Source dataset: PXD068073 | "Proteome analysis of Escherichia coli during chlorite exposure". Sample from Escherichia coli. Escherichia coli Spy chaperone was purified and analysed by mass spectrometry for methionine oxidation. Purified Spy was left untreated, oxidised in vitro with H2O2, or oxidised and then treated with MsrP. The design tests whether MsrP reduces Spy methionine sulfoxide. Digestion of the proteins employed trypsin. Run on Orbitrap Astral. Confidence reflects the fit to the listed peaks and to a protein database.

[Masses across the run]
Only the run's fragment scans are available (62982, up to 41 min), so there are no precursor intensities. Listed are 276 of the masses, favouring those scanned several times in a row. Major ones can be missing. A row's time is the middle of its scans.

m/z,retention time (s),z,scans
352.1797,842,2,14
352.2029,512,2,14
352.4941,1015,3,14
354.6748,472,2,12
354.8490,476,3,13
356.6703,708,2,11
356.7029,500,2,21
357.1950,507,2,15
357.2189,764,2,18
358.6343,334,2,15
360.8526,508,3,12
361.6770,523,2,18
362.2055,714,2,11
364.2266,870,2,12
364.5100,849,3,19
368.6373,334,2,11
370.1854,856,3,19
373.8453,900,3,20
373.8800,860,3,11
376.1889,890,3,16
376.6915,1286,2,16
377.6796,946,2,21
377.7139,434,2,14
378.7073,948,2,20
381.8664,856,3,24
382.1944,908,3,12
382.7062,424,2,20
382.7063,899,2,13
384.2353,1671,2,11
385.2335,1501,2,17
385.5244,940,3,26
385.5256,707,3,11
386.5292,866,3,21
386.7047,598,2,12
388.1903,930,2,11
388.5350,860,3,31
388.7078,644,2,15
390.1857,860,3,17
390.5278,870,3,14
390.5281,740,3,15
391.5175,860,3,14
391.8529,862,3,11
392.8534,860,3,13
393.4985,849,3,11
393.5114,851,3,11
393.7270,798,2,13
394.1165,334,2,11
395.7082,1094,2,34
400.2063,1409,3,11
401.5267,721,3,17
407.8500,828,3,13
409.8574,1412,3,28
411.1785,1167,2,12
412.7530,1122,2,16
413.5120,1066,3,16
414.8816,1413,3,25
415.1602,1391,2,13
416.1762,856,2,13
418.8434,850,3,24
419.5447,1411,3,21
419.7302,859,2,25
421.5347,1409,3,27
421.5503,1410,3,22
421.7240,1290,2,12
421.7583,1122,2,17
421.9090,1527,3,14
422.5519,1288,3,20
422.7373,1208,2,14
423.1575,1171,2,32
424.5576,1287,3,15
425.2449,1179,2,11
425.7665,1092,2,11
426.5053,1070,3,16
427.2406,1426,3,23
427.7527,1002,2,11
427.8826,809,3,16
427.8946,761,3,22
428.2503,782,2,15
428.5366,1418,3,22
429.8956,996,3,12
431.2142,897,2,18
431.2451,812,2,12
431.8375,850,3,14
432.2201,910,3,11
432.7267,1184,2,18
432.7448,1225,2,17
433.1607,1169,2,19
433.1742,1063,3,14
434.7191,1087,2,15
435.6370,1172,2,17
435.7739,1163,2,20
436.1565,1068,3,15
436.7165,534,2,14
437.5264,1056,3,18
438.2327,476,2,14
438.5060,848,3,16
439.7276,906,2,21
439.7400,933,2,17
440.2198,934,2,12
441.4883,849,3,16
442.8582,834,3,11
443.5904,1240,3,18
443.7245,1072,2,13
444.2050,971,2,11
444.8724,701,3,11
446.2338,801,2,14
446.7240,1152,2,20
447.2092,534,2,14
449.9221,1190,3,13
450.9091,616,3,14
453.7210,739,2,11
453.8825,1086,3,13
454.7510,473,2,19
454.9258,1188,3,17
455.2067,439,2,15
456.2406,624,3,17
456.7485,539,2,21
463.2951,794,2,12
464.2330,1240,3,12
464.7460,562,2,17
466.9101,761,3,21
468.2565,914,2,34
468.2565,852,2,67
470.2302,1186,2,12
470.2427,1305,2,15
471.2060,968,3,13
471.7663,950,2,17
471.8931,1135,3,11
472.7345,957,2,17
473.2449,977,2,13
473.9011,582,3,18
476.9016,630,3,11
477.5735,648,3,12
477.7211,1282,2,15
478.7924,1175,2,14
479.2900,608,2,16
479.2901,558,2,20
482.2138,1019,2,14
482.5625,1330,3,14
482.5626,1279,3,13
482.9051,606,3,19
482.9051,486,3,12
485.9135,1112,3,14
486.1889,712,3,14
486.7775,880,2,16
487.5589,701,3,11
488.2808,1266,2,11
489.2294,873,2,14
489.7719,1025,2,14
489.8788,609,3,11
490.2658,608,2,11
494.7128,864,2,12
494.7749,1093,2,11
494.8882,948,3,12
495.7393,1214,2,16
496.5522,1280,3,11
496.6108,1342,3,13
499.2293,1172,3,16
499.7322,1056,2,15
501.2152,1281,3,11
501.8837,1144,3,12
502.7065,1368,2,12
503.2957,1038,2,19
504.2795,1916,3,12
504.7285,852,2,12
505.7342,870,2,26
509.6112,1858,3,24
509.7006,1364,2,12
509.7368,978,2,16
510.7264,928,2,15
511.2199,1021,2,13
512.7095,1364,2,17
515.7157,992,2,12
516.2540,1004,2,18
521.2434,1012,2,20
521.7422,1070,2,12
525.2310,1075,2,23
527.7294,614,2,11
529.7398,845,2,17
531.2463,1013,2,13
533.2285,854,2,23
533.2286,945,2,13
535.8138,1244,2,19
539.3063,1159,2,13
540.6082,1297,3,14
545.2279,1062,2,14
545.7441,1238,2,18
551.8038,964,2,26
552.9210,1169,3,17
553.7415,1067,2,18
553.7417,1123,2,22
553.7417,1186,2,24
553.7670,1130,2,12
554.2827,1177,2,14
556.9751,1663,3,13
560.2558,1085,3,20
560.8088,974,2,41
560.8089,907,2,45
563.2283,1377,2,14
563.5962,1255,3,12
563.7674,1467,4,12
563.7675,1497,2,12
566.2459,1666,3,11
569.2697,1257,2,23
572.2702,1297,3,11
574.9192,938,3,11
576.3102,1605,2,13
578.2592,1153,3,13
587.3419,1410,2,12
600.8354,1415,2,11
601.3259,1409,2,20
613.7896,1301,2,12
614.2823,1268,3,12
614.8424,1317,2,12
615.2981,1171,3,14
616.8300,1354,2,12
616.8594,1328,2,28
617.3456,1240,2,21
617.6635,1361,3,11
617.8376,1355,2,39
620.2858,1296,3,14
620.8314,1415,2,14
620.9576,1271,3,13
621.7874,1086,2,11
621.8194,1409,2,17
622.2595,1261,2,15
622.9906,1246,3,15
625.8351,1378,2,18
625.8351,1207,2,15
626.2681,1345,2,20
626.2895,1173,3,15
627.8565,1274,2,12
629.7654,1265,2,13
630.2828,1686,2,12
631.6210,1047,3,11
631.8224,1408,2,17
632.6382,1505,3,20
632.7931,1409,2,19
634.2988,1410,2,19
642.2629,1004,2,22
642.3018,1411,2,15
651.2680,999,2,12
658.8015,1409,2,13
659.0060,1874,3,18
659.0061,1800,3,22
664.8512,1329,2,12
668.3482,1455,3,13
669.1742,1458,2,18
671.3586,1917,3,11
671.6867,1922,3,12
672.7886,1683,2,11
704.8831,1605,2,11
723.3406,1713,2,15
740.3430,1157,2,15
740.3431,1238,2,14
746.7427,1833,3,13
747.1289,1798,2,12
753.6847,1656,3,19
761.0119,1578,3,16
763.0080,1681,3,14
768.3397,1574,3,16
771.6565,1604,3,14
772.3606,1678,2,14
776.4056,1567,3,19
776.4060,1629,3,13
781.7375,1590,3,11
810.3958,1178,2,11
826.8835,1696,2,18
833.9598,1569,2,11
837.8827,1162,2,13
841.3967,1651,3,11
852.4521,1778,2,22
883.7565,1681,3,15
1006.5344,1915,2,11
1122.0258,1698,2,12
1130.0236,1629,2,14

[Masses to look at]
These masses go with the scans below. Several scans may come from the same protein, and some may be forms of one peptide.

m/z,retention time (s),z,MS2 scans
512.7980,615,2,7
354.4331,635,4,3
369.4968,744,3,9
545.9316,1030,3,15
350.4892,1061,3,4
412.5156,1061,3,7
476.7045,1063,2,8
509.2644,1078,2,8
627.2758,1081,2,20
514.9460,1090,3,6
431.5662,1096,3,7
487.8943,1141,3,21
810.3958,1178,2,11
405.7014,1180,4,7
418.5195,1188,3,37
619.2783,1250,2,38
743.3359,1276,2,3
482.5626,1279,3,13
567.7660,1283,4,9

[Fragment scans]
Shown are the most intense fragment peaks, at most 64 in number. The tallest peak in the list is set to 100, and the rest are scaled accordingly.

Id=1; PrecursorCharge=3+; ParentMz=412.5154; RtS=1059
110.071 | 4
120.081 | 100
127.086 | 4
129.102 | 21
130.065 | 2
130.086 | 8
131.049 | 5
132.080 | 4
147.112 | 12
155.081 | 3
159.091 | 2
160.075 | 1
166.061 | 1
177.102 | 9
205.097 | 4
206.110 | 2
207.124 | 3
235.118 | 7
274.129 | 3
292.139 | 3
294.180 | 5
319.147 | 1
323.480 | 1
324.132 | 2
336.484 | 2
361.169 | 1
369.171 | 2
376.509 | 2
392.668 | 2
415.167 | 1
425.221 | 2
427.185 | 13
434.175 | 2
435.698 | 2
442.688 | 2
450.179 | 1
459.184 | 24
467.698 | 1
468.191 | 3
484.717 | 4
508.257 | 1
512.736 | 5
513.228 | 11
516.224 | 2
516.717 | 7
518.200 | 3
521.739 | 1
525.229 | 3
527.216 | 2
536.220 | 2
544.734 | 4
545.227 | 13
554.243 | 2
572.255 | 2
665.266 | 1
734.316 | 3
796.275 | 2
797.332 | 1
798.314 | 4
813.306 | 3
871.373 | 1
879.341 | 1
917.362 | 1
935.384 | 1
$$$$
Likeliest peptide: FGPHQD(-h2o)M(ox)MFK (75%); alternatively other (25%)
From: Periplasmic chaperone Spy (spy, P77754), if the peptide is right
Fragment assignments:
| m/z | ion |
|---|---|
| 147.112 | y1 |
| 294.180 | y2 |
| 425.221 | y3 |
| 572.255 | y4 |
| 797.332 | y6 |
| 467.698 | y7 2+ |
| 516.224 | y8 2+ |
| 544.734 | y9 2+ |
| 205.097 | b2 |
| 129.102 | y1-H2O |
| 130.086 | y1-NH3 |
| 508.257 | y4-CH4SO |
| 554.243 | y4-H2O |
| 917.362 | y7-NH3 |
| 435.698 | y7-CH4SO 2+ |
| 459.184 | y7-NH3 2+ |
| 512.736 | y9-CH4SO 2+ |
| 324.132 | b6-NH3 2+ |
| 177.102 | a2 |
| 127.086 | int. GP-CO |
| 155.081 | int. GP |
| 207.124 | int. PH-CO |
| 235.118 | int. PH |
| 292.139 | int. GPH |
| 110.071 | imm H |
| 120.081 | imm F |

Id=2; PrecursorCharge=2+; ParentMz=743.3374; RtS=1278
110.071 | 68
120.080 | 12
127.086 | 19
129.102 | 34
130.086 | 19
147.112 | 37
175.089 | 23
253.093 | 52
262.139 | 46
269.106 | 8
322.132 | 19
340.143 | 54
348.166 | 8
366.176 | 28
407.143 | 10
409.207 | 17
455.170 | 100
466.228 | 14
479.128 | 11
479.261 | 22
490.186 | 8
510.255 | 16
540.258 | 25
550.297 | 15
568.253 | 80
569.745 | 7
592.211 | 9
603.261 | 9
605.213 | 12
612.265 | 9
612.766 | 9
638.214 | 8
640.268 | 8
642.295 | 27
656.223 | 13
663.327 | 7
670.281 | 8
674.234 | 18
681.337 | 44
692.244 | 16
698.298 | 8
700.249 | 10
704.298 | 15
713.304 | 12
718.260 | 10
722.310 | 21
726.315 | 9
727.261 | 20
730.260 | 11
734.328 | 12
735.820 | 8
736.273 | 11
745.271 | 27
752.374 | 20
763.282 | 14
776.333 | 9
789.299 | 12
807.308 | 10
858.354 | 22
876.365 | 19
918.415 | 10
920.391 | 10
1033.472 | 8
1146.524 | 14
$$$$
Likeliest peptide: AMHDIIASDTFDK and a sodium ion in place of a proton (+21.982 Da), position not fixed by the fragments (90%)
From: Periplasmic chaperone Spy (spy, P77754)
Fragment assignments:
| m/z | ion |
|---|---|
| 147.112 | y1 |
| 262.139 | y2 |
| 409.207 | y3 |
| 510.255 | y4 |
| 918.415 | y8 |
| 1146.524 | y10 |
| 642.295 | y11 2+ |
| 340.143 | b3 |
| 455.170 | b4 |
| 568.253 | b5 |
| 681.337 | b6 |
| 752.374 | b7 |
| 612.766 | b11 2+ |
| 670.281 | b12 2+ |
| 129.102 | y1-H2O |
| 130.086 | y1-NH3 |
| 322.132 | b3-H2O |
| 663.327 | b6-H2O |
| 175.089 | a2 |
| 540.258 | a5 |
| 734.328 | parent-H2O 2+ |
| 253.093 | int. HD |
| 269.106 | int. MH |
| 366.176 | int. HDI |
| 479.261 | int. HDII |
| 110.071 | imm H |
| 120.080 | imm F |

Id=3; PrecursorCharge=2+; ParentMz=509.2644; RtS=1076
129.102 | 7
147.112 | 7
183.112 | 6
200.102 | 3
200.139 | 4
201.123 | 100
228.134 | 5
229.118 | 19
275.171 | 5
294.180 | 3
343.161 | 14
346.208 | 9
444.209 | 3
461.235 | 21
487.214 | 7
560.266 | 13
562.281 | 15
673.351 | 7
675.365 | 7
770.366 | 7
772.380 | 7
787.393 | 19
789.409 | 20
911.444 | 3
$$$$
Likeliest peptide: DLNLTDAQK (99%)
From: Periplasmic chaperone Spy (spy, P77754)
Fragment assignments:
| m/z | ion |
|---|---|
| 147.112 | y1 |
| 275.171 | y2 |
| 346.208 | y3 |
| 461.235 | y4 |
| 562.281 | y5 |
| 675.365 | y6 |
| 789.409 | y7 |
| 229.118 | b2 |
| 343.161 | b3 |
| 129.102 | y1-H2O |
| 444.209 | y4-NH3 |
| 772.380 | y7-NH3 |
| 201.123 | a2 |
| 200.102 | int. AQ |
| 200.139 | int. LN-CO |
| 228.134 | int. LN |

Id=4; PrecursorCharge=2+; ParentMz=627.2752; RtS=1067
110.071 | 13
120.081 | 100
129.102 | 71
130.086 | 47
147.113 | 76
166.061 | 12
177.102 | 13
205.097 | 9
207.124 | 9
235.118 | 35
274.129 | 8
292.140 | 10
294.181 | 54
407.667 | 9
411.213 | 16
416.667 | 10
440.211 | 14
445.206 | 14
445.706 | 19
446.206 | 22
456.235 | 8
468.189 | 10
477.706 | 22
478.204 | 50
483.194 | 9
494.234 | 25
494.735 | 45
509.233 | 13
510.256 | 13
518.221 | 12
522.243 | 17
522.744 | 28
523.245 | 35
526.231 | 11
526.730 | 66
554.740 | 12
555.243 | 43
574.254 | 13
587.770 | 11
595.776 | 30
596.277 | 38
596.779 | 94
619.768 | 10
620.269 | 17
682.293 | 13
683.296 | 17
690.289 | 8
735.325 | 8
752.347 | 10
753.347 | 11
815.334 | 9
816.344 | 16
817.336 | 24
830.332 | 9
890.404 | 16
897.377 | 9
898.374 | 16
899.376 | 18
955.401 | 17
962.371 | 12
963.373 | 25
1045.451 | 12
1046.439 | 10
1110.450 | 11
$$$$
Likeliest peptide: FGPHQDM(ox)MFK (65%); alternatively FGPHQDMM(ox)FK (30%)
Localization is not certain.
From: Periplasmic chaperone Spy (spy, P77754)
Fragment assignments (best match):
| m/z | ion |
|---|---|
| 147.113 | y1 |
| 294.181 | y2 |
| 815.334 | y6 |
| 205.097 | b2 |
| 682.293 | b6 |
| 129.102 | y1-H2O |
| 130.086 | y1-NH3 |
| 468.189 | y7-NH3 2+ |
| 177.102 | a2 |
| 292.140 | int. GPH |
| 478.204 | int. PHQD |
| 110.071 | imm H |
| 120.081 | imm F |

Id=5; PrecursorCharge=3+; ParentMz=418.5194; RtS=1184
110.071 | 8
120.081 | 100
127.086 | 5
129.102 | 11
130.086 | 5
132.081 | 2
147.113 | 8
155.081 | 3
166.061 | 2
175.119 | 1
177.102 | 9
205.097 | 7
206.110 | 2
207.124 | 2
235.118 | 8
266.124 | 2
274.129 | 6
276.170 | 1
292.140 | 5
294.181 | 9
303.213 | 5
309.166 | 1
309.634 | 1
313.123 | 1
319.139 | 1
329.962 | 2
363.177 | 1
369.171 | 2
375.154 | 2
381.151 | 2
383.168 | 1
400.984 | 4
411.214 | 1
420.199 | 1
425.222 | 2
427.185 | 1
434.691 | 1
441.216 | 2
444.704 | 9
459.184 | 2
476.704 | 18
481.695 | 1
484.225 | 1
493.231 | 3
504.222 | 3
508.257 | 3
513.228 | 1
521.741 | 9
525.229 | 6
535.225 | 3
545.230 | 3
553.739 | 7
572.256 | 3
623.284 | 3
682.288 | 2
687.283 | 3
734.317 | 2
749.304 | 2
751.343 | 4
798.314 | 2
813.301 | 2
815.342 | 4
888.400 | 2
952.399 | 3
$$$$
Likeliest peptide: FGPHQDM(ox)MFK (50%); alternatively FGPHQDMM(ox)FK (50%)
Localization is not certain.
From: Periplasmic chaperone Spy (spy, P77754)
Fragment assignments (best match):
| m/z | ion |
|---|---|
| 147.113 | y1 |
| 294.181 | y2 |
| 425.222 | y3 |
| 572.256 | y4 |
| 687.283 | y5 |
| 815.342 | y6 |
| 952.399 | y7 |
| 476.704 | y7 2+ |
| 525.229 | y8 2+ |
| 553.739 | y9 2+ |
| 205.097 | b2 |
| 682.288 | b6 |
| 129.102 | y1-H2O |
| 130.086 | y1-NH3 |
| 276.170 | y2-H2O |
| 508.257 | y4-CH4SO |
| 623.284 | y5-CH4SO |
| 751.343 | y6-CH4SO |
| 798.314 | y6-NH3 |
| 888.400 | y7-CH4SO |
| 444.704 | y7-CH4SO 2+ |
| 493.231 | y8-CH4SO 2+ |
| 521.741 | y9-CH4SO 2+ |
| 545.230 | y9-NH3 2+ |
| 177.102 | a2 |
| 127.086 | int. GP-CO |
| 155.081 | int. GP |
| 207.124 | int. PH-CO |
| 235.118 | int. PH |
| 266.124 | int. HQ |
| 292.140 | int. GPH |
| 363.177 | int. PHQ |
| 381.151 | int. HQD |
| 420.199 | int. GPHQ |
| 110.071 | imm H |
| 120.081 | imm F |

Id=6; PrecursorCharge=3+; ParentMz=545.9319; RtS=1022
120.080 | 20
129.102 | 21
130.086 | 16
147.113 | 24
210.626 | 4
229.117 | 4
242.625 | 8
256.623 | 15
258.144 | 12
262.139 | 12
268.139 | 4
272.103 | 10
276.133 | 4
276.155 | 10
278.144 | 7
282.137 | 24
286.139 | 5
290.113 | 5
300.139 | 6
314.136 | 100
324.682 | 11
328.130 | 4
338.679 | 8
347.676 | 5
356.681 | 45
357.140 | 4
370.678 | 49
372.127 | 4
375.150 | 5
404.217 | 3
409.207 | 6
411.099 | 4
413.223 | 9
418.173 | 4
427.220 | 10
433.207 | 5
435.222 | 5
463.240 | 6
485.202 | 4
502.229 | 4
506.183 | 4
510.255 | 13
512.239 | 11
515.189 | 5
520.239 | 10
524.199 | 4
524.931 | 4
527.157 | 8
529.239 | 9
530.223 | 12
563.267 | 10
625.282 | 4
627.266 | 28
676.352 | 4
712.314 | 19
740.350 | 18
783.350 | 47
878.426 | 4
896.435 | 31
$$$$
Against scan 2, the neutral mass is about 150.11 Da heavier. The peaks in common include scan 2's y1, y2, y3 and y4.
Likeliest peptide: RAM(ox)HDIIASDTFDK (98%)
From: Periplasmic chaperone Spy (spy, P77754)
Fragment assignments:
| m/z | ion |
|---|---|
| 147.113 | y1 |
| 262.139 | y2 |
| 409.207 | y3 |
| 510.255 | y4 |
| 625.282 | y5 |
| 712.314 | y6 |
| 783.350 | y7 |
| 896.435 | y8 |
| 512.239 | b4 |
| 256.623 | b4 2+ |
| 627.266 | b5 |
| 314.136 | b5 2+ |
| 740.350 | b6 |
| 370.678 | b6 2+ |
| 427.220 | b7 2+ |
| 129.102 | y1-H2O |
| 130.086 | y1-NH3 |
| 878.426 | y8-H2O |
| 563.267 | b5-CH4SO |
| 676.352 | b6-CH4SO |
| 229.117 | int. DI |
| 375.150 | int. ASDT |
| 120.080 | imm F |

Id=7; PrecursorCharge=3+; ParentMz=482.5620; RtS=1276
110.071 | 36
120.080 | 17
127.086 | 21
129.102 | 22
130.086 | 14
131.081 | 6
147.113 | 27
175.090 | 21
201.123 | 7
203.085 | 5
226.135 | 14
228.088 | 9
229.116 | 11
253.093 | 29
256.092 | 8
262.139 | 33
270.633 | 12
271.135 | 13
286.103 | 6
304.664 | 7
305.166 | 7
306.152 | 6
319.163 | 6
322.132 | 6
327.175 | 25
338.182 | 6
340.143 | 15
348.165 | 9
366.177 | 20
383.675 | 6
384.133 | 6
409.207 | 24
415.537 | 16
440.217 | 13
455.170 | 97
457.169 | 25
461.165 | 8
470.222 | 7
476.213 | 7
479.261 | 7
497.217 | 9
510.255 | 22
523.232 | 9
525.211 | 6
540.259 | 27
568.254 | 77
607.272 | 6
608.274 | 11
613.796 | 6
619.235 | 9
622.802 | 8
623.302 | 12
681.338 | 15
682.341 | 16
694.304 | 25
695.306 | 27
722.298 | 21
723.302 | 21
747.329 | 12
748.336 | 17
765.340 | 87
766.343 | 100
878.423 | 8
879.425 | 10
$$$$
Relative to scan 2, this peptide measures about 40.00 Da lighter. Recurring here: scan 2's b3, b4, b5, b6, y1, y2, y3 and y4. Moved by the same mass: scan 2's y8 to 878.423.
Likeliest peptide: AMHDIIASD(-h2o)TFDK (60%); alternatively AMHDIIAS(-h2o)DTFDK (25%); alternatively other (15%)
Localization is not certain.
From: Periplasmic chaperone Spy (spy, P77754)
Fragment assignments (best match):
| m/z | ion |
|---|---|
| 147.113 | y1 |
| 262.139 | y2 |
| 409.207 | y3 |
| 510.255 | y4 |
| 607.272 | y5 |
| 694.304 | y6 |
| 765.340 | y7 |
| 878.423 | y8 |
| 203.085 | b2 |
| 340.143 | b3 |
| 455.170 | b4 |
| 228.088 | b4 2+ |
| 568.254 | b5 |
| 681.338 | b6 |
| 129.102 | y1-H2O |
| 130.086 | y1-NH3 |
| 747.329 | y7-H2O |
| 322.132 | b3-H2O |
| 175.090 | a2 |
| 540.259 | a5 |
| 201.123 | int. DI-CO |
| 229.116 | int. DI |
| 253.093 | int. HD |
| 256.092 | int. ASD(-h2o) |
| 286.103 | int. SD(-h2o)T |
| 366.177 | int. HDI |
| 384.133 | int. MHD |
| 461.165 | int. D(-h2o)TFD |
| 479.261 | int. HDII |
| 497.217 | int. MHDI |
| 110.071 | imm H |
| 120.080 | imm F |

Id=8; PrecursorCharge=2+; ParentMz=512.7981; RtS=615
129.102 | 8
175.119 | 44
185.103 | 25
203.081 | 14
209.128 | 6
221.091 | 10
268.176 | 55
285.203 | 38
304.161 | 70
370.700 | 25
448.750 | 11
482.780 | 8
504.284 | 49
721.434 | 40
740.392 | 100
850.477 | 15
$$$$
Likeliest peptide: KRPPLEER (98%)
From: Periplasmic chaperone Spy (spy, P77754)
Fragment assignments:
| m/z | ion |
|---|---|
| 175.119 | y1 |
| 304.161 | y2 |
| 740.392 | y6 |
| 370.700 | y6 2+ |
| 448.750 | y7 2+ |
| 285.203 | b2 |
| 721.434 | b6 |
| 850.477 | b7 |
| 268.176 | b2-NH3 |
| 504.284 | parent-NH3 2+ |

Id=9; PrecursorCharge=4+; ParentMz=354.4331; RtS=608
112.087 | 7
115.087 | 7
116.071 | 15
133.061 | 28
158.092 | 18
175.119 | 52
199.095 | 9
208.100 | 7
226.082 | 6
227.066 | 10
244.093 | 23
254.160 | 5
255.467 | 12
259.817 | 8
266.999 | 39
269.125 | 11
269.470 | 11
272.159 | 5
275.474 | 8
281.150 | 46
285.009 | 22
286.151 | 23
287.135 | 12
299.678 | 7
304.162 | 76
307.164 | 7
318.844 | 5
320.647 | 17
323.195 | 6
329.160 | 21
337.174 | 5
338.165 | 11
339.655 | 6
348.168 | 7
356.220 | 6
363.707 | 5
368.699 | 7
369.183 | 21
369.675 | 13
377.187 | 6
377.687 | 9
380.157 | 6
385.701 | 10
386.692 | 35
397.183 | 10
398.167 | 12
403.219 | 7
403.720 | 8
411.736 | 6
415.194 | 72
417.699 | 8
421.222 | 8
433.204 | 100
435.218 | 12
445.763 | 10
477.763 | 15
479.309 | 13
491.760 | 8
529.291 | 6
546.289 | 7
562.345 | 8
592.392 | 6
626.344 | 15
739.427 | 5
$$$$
Likeliest peptide: DQM(ox)KRPPLEER (99%)
From: Periplasmic chaperone Spy (spy, P77754)
Fragment assignments:
| m/z | ion |
|---|---|
| 175.119 | y1 |
| 304.162 | y2 |
| 433.204 | y3 |
| 546.289 | y4 |
| 244.093 | b2 |
| 338.165 | b5 2+ |
| 386.692 | b6 2+ |
| 435.218 | b7 2+ |
| 491.760 | b8 2+ |
| 158.092 | y1-NH3 |
| 286.151 | y2-H2O |
| 287.135 | y2-NH3 |
| 415.194 | y3-H2O |
| 208.100 | y3-H2O 2+ |
| 226.082 | b2-H2O |
| 227.066 | b2-NH3 |
| 329.160 | b5-H2O 2+ |
| 377.687 | b6-H2O 2+ |
| 254.160 | int. RP |
| 479.309 | int. KRPP |
| 529.291 | int. M(ox)KRP |
| 112.087 | imm R-NH3 |

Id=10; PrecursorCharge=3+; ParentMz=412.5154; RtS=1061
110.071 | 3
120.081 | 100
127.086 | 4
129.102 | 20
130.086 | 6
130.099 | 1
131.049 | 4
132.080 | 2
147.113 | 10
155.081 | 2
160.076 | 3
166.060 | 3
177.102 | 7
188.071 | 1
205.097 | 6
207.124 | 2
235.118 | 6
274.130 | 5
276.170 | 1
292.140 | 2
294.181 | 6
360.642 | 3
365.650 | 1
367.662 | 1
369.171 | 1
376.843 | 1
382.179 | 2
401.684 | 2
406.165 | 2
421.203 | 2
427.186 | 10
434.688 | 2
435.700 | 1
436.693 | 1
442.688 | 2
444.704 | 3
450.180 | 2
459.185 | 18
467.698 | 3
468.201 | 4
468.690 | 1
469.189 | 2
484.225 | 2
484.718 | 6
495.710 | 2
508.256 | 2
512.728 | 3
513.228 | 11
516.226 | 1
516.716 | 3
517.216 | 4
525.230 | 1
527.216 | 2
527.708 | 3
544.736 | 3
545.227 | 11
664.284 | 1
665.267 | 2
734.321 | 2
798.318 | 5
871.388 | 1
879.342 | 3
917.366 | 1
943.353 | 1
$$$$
Likeliest peptide: FGPHQD(-h2o)M(ox)MFK (55%); alternatively FGPHQD(-h2o)MM(ox)FK (15%); alternatively other (30%)
Localization is not certain.
From: Periplasmic chaperone Spy (spy, P77754), if the peptide is right
Fragment assignments (best match):
| m/z | ion |
|---|---|
| 147.113 | y1 |
| 294.181 | y2 |
| 467.698 | y7 2+ |
| 516.226 | y8 2+ |
| 544.736 | y9 2+ |
| 205.097 | b2 |
| 664.284 | b6 |
| 406.165 | b7 2+ |
| 129.102 | y1-H2O |
| 130.086 | y1-NH3 |
| 276.170 | y2-H2O |
| 508.256 | y4-CH4SO |
| 917.366 | y7-NH3 |
| 435.700 | y7-CH4SO 2+ |
| 459.185 | y7-NH3 2+ |
| 484.225 | y8-CH4SO 2+ |
| 177.102 | a2 |
| 127.086 | int. GP-CO |
| 155.081 | int. GP |
| 207.124 | int. PH-CO |
| 235.118 | int. PH |
| 292.140 | int. GPH |
| 110.071 | imm H |
| 120.081 | imm F |
| 468.201 | y7 2+ isotope |

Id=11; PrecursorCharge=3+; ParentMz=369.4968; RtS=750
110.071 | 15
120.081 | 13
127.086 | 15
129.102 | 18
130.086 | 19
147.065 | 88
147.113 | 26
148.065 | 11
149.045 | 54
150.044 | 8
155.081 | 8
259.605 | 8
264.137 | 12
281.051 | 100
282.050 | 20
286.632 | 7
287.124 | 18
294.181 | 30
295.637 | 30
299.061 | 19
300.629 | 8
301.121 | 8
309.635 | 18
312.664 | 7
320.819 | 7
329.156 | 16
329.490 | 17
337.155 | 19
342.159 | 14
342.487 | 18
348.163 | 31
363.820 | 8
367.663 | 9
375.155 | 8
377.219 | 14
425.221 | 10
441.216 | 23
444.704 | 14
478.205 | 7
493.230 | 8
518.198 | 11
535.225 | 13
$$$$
Likeliest peptide: GPHQDM(ox)MFK (55%); alternatively GPHQDMM(ox)FK (45%)
Localization is not certain.
From: Periplasmic chaperone Spy (spy, P77754)
Fragment assignments (best match):
| m/z | ion |
|---|---|
| 147.113 | y1 |
| 294.181 | y2 |
| 425.221 | y3 |
| 286.632 | y4 2+ |
| 155.081 | b2 |
| 535.225 | b5 |
| 129.102 | y1-H2O |
| 130.086 | y1-NH3 |
| 518.198 | b5-NH3 |
| 259.605 | b5-NH3 2+ |
| 127.086 | a2 |
| 348.163 | parent-CH4SO 3+ |
| 363.820 | parent-NH3 3+ |
| 478.205 | int. PHQD |
| 110.071 | imm H |
| 120.081 | imm F |

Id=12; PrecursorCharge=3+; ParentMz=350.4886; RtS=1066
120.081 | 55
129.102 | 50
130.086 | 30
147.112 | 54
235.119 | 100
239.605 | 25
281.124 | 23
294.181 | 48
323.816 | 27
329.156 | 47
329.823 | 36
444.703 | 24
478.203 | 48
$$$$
Likeliest peptide: PHQDM(ox)MFK (65%); alternatively PHQDMM(ox)FK (35%)
Localization is not certain.
From: Periplasmic chaperone Spy (spy, P77754)
Fragment assignments (best match):
| m/z | ion |
|---|---|
| 147.112 | y1 |
| 294.181 | y2 |
| 235.119 | b2 |
| 478.203 | b4 |
| 239.605 | b4 2+ |
| 129.102 | y1-H2O |
| 130.086 | y1-NH3 |
| 329.156 | parent-CH4SO 3+ |
| 120.081 | imm F |

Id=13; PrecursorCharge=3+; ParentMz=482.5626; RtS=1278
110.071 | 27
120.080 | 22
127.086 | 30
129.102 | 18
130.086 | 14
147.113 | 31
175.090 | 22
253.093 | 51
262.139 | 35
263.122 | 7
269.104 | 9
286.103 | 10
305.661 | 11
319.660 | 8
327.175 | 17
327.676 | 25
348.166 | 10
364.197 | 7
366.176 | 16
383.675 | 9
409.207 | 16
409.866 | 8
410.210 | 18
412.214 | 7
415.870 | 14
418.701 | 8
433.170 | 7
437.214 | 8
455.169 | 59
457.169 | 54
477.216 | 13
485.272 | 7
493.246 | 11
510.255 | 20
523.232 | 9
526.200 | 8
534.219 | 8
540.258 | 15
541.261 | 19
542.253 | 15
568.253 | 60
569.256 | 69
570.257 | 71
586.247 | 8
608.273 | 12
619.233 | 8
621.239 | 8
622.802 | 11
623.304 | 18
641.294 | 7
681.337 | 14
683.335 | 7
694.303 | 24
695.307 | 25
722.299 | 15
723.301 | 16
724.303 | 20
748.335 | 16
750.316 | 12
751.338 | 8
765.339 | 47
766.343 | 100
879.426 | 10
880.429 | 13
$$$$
Likeliest peptide: AMHDIIASD(-h2o)TFDK (45%); alternatively AMHDIIAS(-h2o)DTFDK (40%); alternatively other (15%)
Localization is not certain.
From: Periplasmic chaperone Spy (spy, P77754)
Fragment assignments (best match):
| m/z | ion |
|---|---|
| 147.113 | y1 |
| 262.139 | y2 |
| 409.207 | y3 |
| 510.255 | y4 |
| 694.303 | y6 |
| 765.339 | y7 |
| 455.169 | b4 |
| 568.253 | b5 |
| 681.337 | b6 |
| 129.102 | y1-H2O |
| 130.086 | y1-NH3 |
| 175.090 | a2 |
| 540.258 | a5 |
| 286.103 | int. SD(-h2o)T |
| 366.176 | int. HDI |
| 433.170 | int. SD(-h2o)TF |
| 110.071 | imm H |
| 120.080 | imm F |

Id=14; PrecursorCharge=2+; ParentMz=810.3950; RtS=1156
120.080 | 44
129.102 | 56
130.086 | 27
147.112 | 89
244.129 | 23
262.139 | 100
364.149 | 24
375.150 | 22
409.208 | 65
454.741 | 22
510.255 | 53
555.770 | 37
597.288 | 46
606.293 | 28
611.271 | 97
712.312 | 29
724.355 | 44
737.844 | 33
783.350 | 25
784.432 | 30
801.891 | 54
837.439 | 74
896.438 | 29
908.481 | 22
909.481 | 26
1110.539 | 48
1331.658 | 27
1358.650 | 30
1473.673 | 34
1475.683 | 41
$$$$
Relative to scan 6, this peptide measures about 16.00 Da lighter. Shared peaks include that scan's y1, y2, y3, y4, y6, y7 and y8. Shifted by that mass: that scan's b5 to 611.271, b6 to 724.355.
Likeliest peptide: RAMHDIIASDTFDK (99%)
From: Periplasmic chaperone Spy (spy, P77754)
Fragment assignments:
| m/z | ion |
|---|---|
| 147.112 | y1 |
| 262.139 | y2 |
| 409.208 | y3 |
| 510.255 | y4 |
| 712.312 | y6 |
| 783.350 | y7 |
| 896.438 | y8 |
| 611.271 | b5 |
| 724.355 | b6 |
| 837.439 | b7 |
| 908.481 | b8 |
| 454.741 | b8 2+ |
| 1110.539 | b10 |
| 555.770 | b10 2+ |
| 606.293 | b11 2+ |
| 1358.650 | b12 |
| 1473.673 | b13 |
| 129.102 | y1-H2O |
| 130.086 | y1-NH3 |
| 244.129 | y2-H2O |
| 597.288 | b11-H2O 2+ |
| 364.149 | int. DTF |
| 375.150 | int. ASDT |
| 120.080 | imm F |

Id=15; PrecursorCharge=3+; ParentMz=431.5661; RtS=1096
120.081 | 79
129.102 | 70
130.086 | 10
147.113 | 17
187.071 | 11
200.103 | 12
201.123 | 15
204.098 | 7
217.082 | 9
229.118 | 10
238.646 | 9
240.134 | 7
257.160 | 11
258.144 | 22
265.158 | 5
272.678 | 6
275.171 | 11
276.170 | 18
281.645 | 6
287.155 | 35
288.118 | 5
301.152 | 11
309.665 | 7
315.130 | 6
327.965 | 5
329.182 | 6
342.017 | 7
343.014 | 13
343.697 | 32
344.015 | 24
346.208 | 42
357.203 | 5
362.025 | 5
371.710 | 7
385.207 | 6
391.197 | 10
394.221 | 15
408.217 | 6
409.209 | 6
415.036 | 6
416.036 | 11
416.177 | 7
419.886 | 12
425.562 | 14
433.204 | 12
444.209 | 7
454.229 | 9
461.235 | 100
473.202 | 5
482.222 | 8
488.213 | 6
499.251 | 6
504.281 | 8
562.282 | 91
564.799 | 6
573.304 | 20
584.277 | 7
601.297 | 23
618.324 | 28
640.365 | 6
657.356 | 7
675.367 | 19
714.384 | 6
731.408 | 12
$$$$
Against scan 3, this peptide measures about 275.16 Da heavier. The peaks in common include scan 3's y1, y2, y3, y4, y5 and y6. Moved by the same mass: that scan's b2 to 504.281 (b4 here), b3 to 618.324 (b5 here).
Likeliest peptide: FKDLNLTDAQK (99%)
From: Periplasmic chaperone Spy (spy, P77754)
Fragment assignments:
| m/z | ion |
|---|---|
| 147.113 | y1 |
| 275.171 | y2 |
| 346.208 | y3 |
| 461.235 | y4 |
| 562.282 | y5 |
| 281.645 | y5 2+ |
| 675.367 | y6 |
| 276.170 | b2 |
| 391.197 | b3 |
| 504.281 | b4 |
| 618.324 | b5 |
| 309.665 | b5 2+ |
| 731.408 | b6 |
| 129.102 | y1-H2O |
| 130.086 | y1-NH3 |
| 257.160 | y2-H2O |
| 258.144 | y2-NH3 |
| 329.182 | y3-NH3 |
| 444.209 | y4-NH3 |
| 657.356 | y6-H2O |
| 564.799 | y10-NH3 2+ |
| 601.297 | b5-NH3 |
| 301.152 | b5-NH3 2+ |
| 714.384 | b6-NH3 |
| 357.203 | b6-H2O 2+ |
| 408.217 | b7-NH3 2+ |
| 425.562 | parent-H2O 3+ |
| 187.071 | int. DA |
| 200.103 | int. AQ |
| 201.123 | int. DL-CO |
| 217.082 | int. TD |
| 229.118 | int. DL |
| 288.118 | int. TDA |
| 315.130 | int. DAQ |
| 416.177 | int. TDAQ |
| 120.081 | imm F |

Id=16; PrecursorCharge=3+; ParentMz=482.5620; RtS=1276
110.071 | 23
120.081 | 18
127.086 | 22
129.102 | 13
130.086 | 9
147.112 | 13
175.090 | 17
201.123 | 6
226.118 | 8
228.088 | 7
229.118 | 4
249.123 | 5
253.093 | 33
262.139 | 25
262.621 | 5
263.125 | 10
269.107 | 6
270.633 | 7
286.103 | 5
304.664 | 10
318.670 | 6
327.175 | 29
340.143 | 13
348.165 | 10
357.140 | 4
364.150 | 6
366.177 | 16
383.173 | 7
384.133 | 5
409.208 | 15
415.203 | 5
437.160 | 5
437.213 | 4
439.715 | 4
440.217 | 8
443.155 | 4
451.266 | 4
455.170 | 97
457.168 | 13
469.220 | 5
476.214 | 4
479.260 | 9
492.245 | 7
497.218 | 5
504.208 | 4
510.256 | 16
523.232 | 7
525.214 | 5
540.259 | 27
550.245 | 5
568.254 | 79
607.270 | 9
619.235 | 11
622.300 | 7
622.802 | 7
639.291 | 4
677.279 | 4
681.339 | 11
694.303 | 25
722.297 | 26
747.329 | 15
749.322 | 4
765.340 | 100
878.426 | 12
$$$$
Against scan 2, the neutral mass is about 40.00 Da lighter. Shared peaks include scan 2's b3, b4, b5, b6, y1, y2, y3 and y4. Shifted by that mass, divided by the ion's charge: that scan's y8 to 878.426, y11 2+ to 622.300.
Likeliest peptide: AMHDIIASD(-h2o)TFDK (55%); alternatively AMHDIIAS(-h2o)DTFDK (20%); alternatively AMHDIIASDT(-h2o)FDK (15%)
Localization is not certain.
From: Periplasmic chaperone Spy (spy, P77754)
Fragment assignments (best match):
| m/z | ion |
|---|---|
| 147.112 | y1 |
| 262.139 | y2 |
| 409.208 | y3 |
| 510.256 | y4 |
| 607.270 | y5 |
| 694.303 | y6 |
| 765.340 | y7 |
| 383.173 | y7 2+ |
| 878.426 | y8 |
| 439.715 | y8 2+ |
| 622.300 | y11 2+ |
| 415.203 | y11 3+ |
| 340.143 | b3 |
| 455.170 | b4 |
| 228.088 | b4 2+ |
| 568.254 | b5 |
| 681.339 | b6 |
| 129.102 | y1-H2O |
| 130.086 | y1-NH3 |
| 492.245 | y4-H2O |
| 677.279 | y6-NH3 |
| 747.329 | y7-H2O |
| 437.160 | b4-H2O |
| 550.245 | b5-H2O |
| 175.090 | a2 |
| 540.259 | a5 |
| 201.123 | int. DI-CO |
| 229.118 | int. DI |
| 249.123 | int. TF |
| 253.093 | int. HD |
| 269.107 | int. MH |
| 286.103 | int. SD(-h2o)T |
| 357.140 | int. ASD(-h2o)T |
| 364.150 | int. TFD |
| 366.177 | int. HDI |
| 384.133 | int. MHD |
| 479.260 | int. HDII |
| 497.218 | int. MHDI |
| 110.071 | imm H |
| 120.081 | imm F |
| 622.802 | y11 2+ isotope |

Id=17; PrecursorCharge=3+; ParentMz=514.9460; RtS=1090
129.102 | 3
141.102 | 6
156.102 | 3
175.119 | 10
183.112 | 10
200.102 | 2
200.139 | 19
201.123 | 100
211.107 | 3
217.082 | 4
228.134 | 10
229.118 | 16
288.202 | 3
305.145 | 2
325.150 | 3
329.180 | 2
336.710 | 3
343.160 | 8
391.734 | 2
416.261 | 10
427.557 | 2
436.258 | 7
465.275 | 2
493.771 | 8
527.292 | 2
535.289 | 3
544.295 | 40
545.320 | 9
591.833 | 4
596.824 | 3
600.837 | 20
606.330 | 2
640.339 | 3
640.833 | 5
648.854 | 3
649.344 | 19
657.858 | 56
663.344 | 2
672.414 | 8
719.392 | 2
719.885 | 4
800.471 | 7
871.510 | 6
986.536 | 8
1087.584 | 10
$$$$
Compared with scan 3, the neutral mass is about 525.30 Da heavier. The peaks in common include that scan's b2 and b3. Shifted by that mass: scan 3's y1 to 672.414 (y5 here), y2 to 800.471 (y6 here), y3 to 871.510 (y7 here), y4 to 986.536 (y8 here), y5 to 1087.584 (y9 here).
Likeliest peptide: DLNLTDAQKQQIR (99%)
From: Periplasmic chaperone Spy (spy, P77754)
Fragment assignments:
| m/z | ion |
|---|---|
| 175.119 | y1 |
| 288.202 | y2 |
| 416.261 | y3 |
| 672.414 | y5 |
| 336.710 | y5 2+ |
| 800.471 | y6 |
| 871.510 | y7 |
| 436.258 | y7 2+ |
| 986.536 | y8 |
| 493.771 | y8 2+ |
| 1087.584 | y9 |
| 544.295 | y9 2+ |
| 600.837 | y10 2+ |
| 657.858 | y11 2+ |
| 229.118 | b2 |
| 343.160 | b3 |
| 527.292 | y4-NH3 |
| 535.289 | y9-H2O 2+ |
| 591.833 | y10-H2O 2+ |
| 648.854 | y11-H2O 2+ |
| 649.344 | y11-NH3 2+ |
| 211.107 | b2-H2O |
| 325.150 | b3-H2O |
| 201.123 | a2 |
| 200.102 | int. AQ |
| 200.139 | int. LN-CO |
| 217.082 | int. TD |
| 228.134 | int. LN |
| 329.180 | int. NLT |

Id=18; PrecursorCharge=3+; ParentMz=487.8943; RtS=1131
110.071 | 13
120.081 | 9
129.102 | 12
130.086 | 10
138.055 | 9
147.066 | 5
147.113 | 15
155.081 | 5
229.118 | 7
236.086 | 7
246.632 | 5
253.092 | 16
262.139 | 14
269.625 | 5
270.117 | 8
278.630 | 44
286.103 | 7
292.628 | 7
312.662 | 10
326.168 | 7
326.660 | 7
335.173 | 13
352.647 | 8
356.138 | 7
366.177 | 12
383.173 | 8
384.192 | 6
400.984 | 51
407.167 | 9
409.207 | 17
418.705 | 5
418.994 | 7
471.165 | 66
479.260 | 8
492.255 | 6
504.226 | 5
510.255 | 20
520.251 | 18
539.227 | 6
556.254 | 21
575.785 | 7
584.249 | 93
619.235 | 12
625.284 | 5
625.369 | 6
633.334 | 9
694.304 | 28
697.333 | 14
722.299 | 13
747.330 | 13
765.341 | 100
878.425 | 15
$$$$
Against scan 6, the neutral mass is about 174.11 Da lighter. The peaks in common include scan 6's y1, y2, y3, y4 and y5.
Likeliest peptide: AM(ox)HDIIAS(-h2o)DTFDK (80%); alternatively AM(ox)HDIIASD(-h2o)TFDK (5%)
Localization is not certain.
From: Periplasmic chaperone Spy (spy, P77754)
Fragment assignments (best match):
| m/z | ion |
|---|---|
| 147.113 | y1 |
| 262.139 | y2 |
| 409.207 | y3 |
| 510.255 | y4 |
| 625.284 | y5 |
| 694.304 | y6 |
| 765.341 | y7 |
| 383.173 | y7 2+ |
| 878.425 | y8 |
| 356.138 | b3 |
| 471.165 | b4 |
| 236.086 | b4 2+ |
| 584.249 | b5 |
| 292.628 | b5 2+ |
| 697.333 | b6 |
| 129.102 | y1-H2O |
| 130.086 | y1-NH3 |
| 747.330 | y7-H2O |
| 155.081 | b2-CH4SO |
| 407.167 | b4-CH4SO |
| 520.251 | b5-CH4SO |
| 633.334 | b6-CH4SO |
| 556.254 | a5 |
| 229.118 | int. DI |
| 253.092 | int. HD |
| 286.103 | int. S(-h2o)DT |
| 366.177 | int. HDI |
| 479.260 | int. HDII |
| 110.071 | imm H |
| 120.081 | imm F |

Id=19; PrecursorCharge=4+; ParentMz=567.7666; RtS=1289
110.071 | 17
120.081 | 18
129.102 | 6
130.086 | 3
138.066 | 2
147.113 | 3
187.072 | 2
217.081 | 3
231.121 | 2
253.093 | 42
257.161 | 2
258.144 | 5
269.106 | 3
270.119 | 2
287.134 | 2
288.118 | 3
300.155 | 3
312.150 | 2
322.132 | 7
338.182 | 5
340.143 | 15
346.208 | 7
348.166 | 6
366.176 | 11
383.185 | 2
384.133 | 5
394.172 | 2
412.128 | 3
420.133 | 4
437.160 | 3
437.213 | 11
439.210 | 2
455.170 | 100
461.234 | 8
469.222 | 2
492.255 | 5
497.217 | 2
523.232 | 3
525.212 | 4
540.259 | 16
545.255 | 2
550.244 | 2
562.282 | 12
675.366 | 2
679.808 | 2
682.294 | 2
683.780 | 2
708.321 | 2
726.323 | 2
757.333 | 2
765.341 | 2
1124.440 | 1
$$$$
Compared with scan 15, this peptide measures about 975.36 Da heavier. Recurring here: scan 15's y1, y3, y4, y5 and y6.
Likeliest peptide: FGPHQDM(ox)M(ox)FKDLNLTDAQK (90%)
From: Periplasmic chaperone Spy (spy, P77754)
Fragment assignments:
| m/z | ion |
|---|---|
| 147.113 | y1 |
| 346.208 | y3 |
| 461.234 | y4 |
| 231.121 | y4 2+ |
| 562.282 | y5 |
| 675.366 | y6 |
| 439.210 | b4 |
| 682.294 | b6 |
| 683.780 | b11 2+ |
| 129.102 | y1-H2O |
| 130.086 | y1-NH3 |
| 257.161 | y2-H2O |
| 258.144 | y2-NH3 |
| 545.255 | y5-NH3 |
| 550.244 | b5-NH3 |
| 288.118 | int. TDA |
| 110.071 | imm H |
| 120.081 | imm F |

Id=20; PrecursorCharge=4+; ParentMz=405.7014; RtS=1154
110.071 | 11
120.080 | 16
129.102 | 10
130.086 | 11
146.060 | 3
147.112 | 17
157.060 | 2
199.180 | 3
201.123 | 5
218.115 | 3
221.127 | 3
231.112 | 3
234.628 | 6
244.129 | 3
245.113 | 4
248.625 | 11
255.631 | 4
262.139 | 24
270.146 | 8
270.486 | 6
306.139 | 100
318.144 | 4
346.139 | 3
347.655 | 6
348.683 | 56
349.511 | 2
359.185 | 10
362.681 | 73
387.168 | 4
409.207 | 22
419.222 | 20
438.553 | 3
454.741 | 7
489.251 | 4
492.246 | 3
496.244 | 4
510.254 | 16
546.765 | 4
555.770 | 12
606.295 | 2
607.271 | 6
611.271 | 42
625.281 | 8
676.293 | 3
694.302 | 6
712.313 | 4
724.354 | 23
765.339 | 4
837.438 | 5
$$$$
The same neutral mass as scan 14, at another charge and at about the same time. Recurring here: that scan's b8 2+, b10 2+, b11 2+, y1, y2, y3, y4 and y6.
Likeliest peptide: RAMHDIIASDTFDK (99%)
From: Periplasmic chaperone Spy (spy, P77754)
Fragment assignments:
| m/z | ion |
|---|---|
| 147.112 | y1 |
| 262.139 | y2 |
| 409.207 | y3 |
| 510.254 | y4 |
| 255.631 | y4 2+ |
| 625.281 | y5 |
| 712.313 | y6 |
| 359.185 | b3 |
| 496.244 | b4 |
| 248.625 | b4 2+ |
| 611.271 | b5 |
| 306.139 | b5 2+ |
| 724.354 | b6 |
| 362.681 | b6 2+ |
| 837.438 | b7 |
| 419.222 | b7 2+ |
| 454.741 | b8 2+ |
| 555.770 | b10 2+ |
| 606.295 | b11 2+ |
| 129.102 | y1-H2O |
| 130.086 | y1-NH3 |
| 244.129 | y2-H2O |
| 245.113 | y2-NH3 |
| 492.246 | y4-H2O |
| 607.271 | y5-H2O |
| 694.302 | y6-H2O |
| 347.655 | y6-H2O 2+ |
| 765.339 | y7-H2O |
| 489.251 | b9-H2O 2+ |
| 546.765 | b10-H2O 2+ |
| 110.071 | imm H |
| 120.080 | imm F |

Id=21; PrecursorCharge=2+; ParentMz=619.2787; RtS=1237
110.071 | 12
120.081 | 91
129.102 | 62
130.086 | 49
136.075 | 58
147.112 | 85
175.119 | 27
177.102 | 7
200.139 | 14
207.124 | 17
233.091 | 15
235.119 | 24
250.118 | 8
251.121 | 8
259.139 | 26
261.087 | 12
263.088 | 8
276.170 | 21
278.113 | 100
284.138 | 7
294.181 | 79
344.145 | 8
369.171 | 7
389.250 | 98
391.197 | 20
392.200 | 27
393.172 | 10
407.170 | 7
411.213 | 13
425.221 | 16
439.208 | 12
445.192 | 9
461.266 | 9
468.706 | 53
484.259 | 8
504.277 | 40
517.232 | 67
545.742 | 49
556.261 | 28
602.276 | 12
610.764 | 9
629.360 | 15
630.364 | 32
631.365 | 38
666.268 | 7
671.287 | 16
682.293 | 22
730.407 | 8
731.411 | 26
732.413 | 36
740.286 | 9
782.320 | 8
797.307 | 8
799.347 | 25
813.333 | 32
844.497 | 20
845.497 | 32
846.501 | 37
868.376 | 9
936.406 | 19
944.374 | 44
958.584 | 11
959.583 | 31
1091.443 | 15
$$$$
Compared with scan 19, the neutral mass is about 1030.49 Da lighter. Shared peaks include scan 19's b4, b6 and y1.
Likeliest peptide: FGPHQDMMFK (99%)
From: Periplasmic chaperone Spy (spy, P77754)
Fragment assignments:
| m/z | ion |
|---|---|
| 147.112 | y1 |
| 294.181 | y2 |
| 425.221 | y3 |
| 556.261 | y4 |
| 671.287 | y5 |
| 799.347 | y6 |
| 936.406 | y7 |
| 468.706 | y7 2+ |
| 517.232 | y8 2+ |
| 545.742 | y9 2+ |
| 439.208 | b4 |
| 284.138 | b5 2+ |
| 682.293 | b6 |
| 813.333 | b7 |
| 407.170 | b7 2+ |
| 944.374 | b8 |
| 1091.443 | b9 |
| 129.102 | y1-H2O |
| 130.086 | y1-NH3 |
| 276.170 | y2-H2O |
| 782.320 | y6-NH3 |
| 177.102 | a2 |
| 411.213 | a4 |
| 610.764 | parent-NH3 2+ |
| 207.124 | int. PH-CO |
| 235.119 | int. PH |
| 263.088 | int. MM |
| 740.286 | int. PHQDMM |
| 110.071 | imm H |
| 120.081 | imm F |

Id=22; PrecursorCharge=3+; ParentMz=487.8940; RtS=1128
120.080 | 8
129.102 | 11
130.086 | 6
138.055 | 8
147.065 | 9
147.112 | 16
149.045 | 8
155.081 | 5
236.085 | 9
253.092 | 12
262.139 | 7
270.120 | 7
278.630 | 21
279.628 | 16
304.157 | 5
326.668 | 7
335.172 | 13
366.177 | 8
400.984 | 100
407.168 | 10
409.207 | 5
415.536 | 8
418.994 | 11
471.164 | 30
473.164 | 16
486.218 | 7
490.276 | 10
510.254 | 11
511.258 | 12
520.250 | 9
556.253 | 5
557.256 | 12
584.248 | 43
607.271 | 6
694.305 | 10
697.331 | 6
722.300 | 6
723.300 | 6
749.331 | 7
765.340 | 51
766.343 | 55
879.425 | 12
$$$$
Compared with scan 6, this peptide measures about 174.11 Da lighter. Recurring here: scan 6's y1, y2, y3 and y4.
Likeliest peptide: AM(ox)HDIIASD(-h2o)TFDK (60%); alternatively AM(ox)HDIIAS(-h2o)DTFDK (20%); alternatively AM(ox)HDIIASDT(-h2o)FDK (5%)
Localization is not certain.
From: Periplasmic chaperone Spy (spy, P77754)
Fragment assignments (best match):
| m/z | ion |
|---|---|
| 147.112 | y1 |
| 262.139 | y2 |
| 409.207 | y3 |
| 510.254 | y4 |
| 607.271 | y5 |
| 694.305 | y6 |
| 765.340 | y7 |
| 471.164 | b4 |
| 236.085 | b4 2+ |
| 584.248 | b5 |
| 697.331 | b6 |
| 129.102 | y1-H2O |
| 130.086 | y1-NH3 |
| 155.081 | b2-CH4SO |
| 407.168 | b4-CH4SO |
| 520.250 | b5-CH4SO |
| 556.253 | a5 |
| 366.177 | int. HDI |
| 120.080 | imm F |

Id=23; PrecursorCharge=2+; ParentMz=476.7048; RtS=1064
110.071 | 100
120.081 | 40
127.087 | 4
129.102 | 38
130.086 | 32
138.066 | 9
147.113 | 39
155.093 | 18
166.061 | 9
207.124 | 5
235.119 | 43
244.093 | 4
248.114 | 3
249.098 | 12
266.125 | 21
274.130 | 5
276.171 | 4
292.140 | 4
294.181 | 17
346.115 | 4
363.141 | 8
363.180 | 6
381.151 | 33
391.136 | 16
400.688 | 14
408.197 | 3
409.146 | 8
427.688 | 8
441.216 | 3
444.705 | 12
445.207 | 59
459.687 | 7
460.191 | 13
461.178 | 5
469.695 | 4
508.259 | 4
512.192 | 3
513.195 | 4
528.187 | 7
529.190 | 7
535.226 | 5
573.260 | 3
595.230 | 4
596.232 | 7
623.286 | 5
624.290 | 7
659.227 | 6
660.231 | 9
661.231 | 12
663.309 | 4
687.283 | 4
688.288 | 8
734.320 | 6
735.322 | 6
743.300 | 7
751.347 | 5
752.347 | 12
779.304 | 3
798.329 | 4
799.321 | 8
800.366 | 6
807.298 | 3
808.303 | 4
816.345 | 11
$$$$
Against scan 21, this peptide measures about 285.15 Da lighter. The peaks in common include scan 21's y1 and y2. Moved by the same mass: scan 21's b8 to 659.227 (b5 here).
Likeliest peptide: HQDMM(ox)FK (75%); alternatively HQDM(ox)MFK (25%)
Localization is not certain.
From: Periplasmic chaperone Spy (spy, P77754)
Fragment assignments (best match):
| m/z | ion |
|---|---|
| 147.113 | y1 |
| 294.181 | y2 |
| 441.216 | y3 |
| 687.283 | y5 |
| 266.125 | b2 |
| 381.151 | b3 |
| 512.192 | b4 |
| 659.227 | b5 |
| 129.102 | y1-H2O |
| 130.086 | y1-NH3 |
| 276.171 | y2-H2O |
| 508.259 | y4-CH4SO |
| 623.286 | y5-CH4SO |
| 751.347 | y6-CH4SO |
| 248.114 | b2-H2O |
| 249.098 | b2-NH3 |
| 363.141 | b3-H2O |
| 595.230 | b5-CH4SO |
| 444.705 | parent-CH4SO 2+ |
| 244.093 | int. QD |
| 110.071 | imm H |
| 120.081 | imm F |

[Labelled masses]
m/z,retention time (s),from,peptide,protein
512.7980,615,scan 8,KRPPLEER,spy
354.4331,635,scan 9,DQM(ox)KRPPLEER,spy
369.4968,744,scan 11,GPHQDM(ox)MFK (site uncertain),spy
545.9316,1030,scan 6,RAM(ox)HDIIASDTFDK,spy
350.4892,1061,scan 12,PHQDM(ox)MFK (site uncertain),spy
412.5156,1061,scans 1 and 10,FGPHQD(-h2o)M(ox)MFK (uncertain),"spy, if the peptide is right"
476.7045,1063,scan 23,HQDMM(ox)FK (site uncertain),spy
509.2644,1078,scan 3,DLNLTDAQK,spy
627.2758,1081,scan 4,FGPHQDM(ox)MFK (site uncertain),spy
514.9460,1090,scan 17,DLNLTDAQKQQIR,spy
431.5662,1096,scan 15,FKDLNLTDAQK,spy
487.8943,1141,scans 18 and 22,AM(ox)HDIIAS(-h2o)DTFDK (site uncertain),spy
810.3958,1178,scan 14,RAMHDIIASDTFDK,spy
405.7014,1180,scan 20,RAMHDIIASDTFDK,spy
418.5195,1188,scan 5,FGPHQDM(ox)MFK (site uncertain),spy
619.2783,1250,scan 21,FGPHQDMMFK,spy
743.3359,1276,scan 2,"AMHDIIASDTFDK and a sodium ion in place of a proton (+21.982 Da), position not fixed by the fragments",spy
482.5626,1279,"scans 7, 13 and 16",AMHDIIASD(-h2o)TFDK (site uncertain),spy
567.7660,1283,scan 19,FGPHQDM(ox)M(ox)FKDLNLTDAQK,spy

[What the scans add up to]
- Scans 2, 3, 4, 5, 6, 7, 8, 9, 11, 12, 13, 14, 15, 16, 17, 18, 19, 20, 21, 22 and 23: 12 peptides of Periplasmic chaperone Spy (spy, P77754). These scans cover residues 44-66 and 74-98 of its 161 residues. Scans 1 and 10 may belong here too.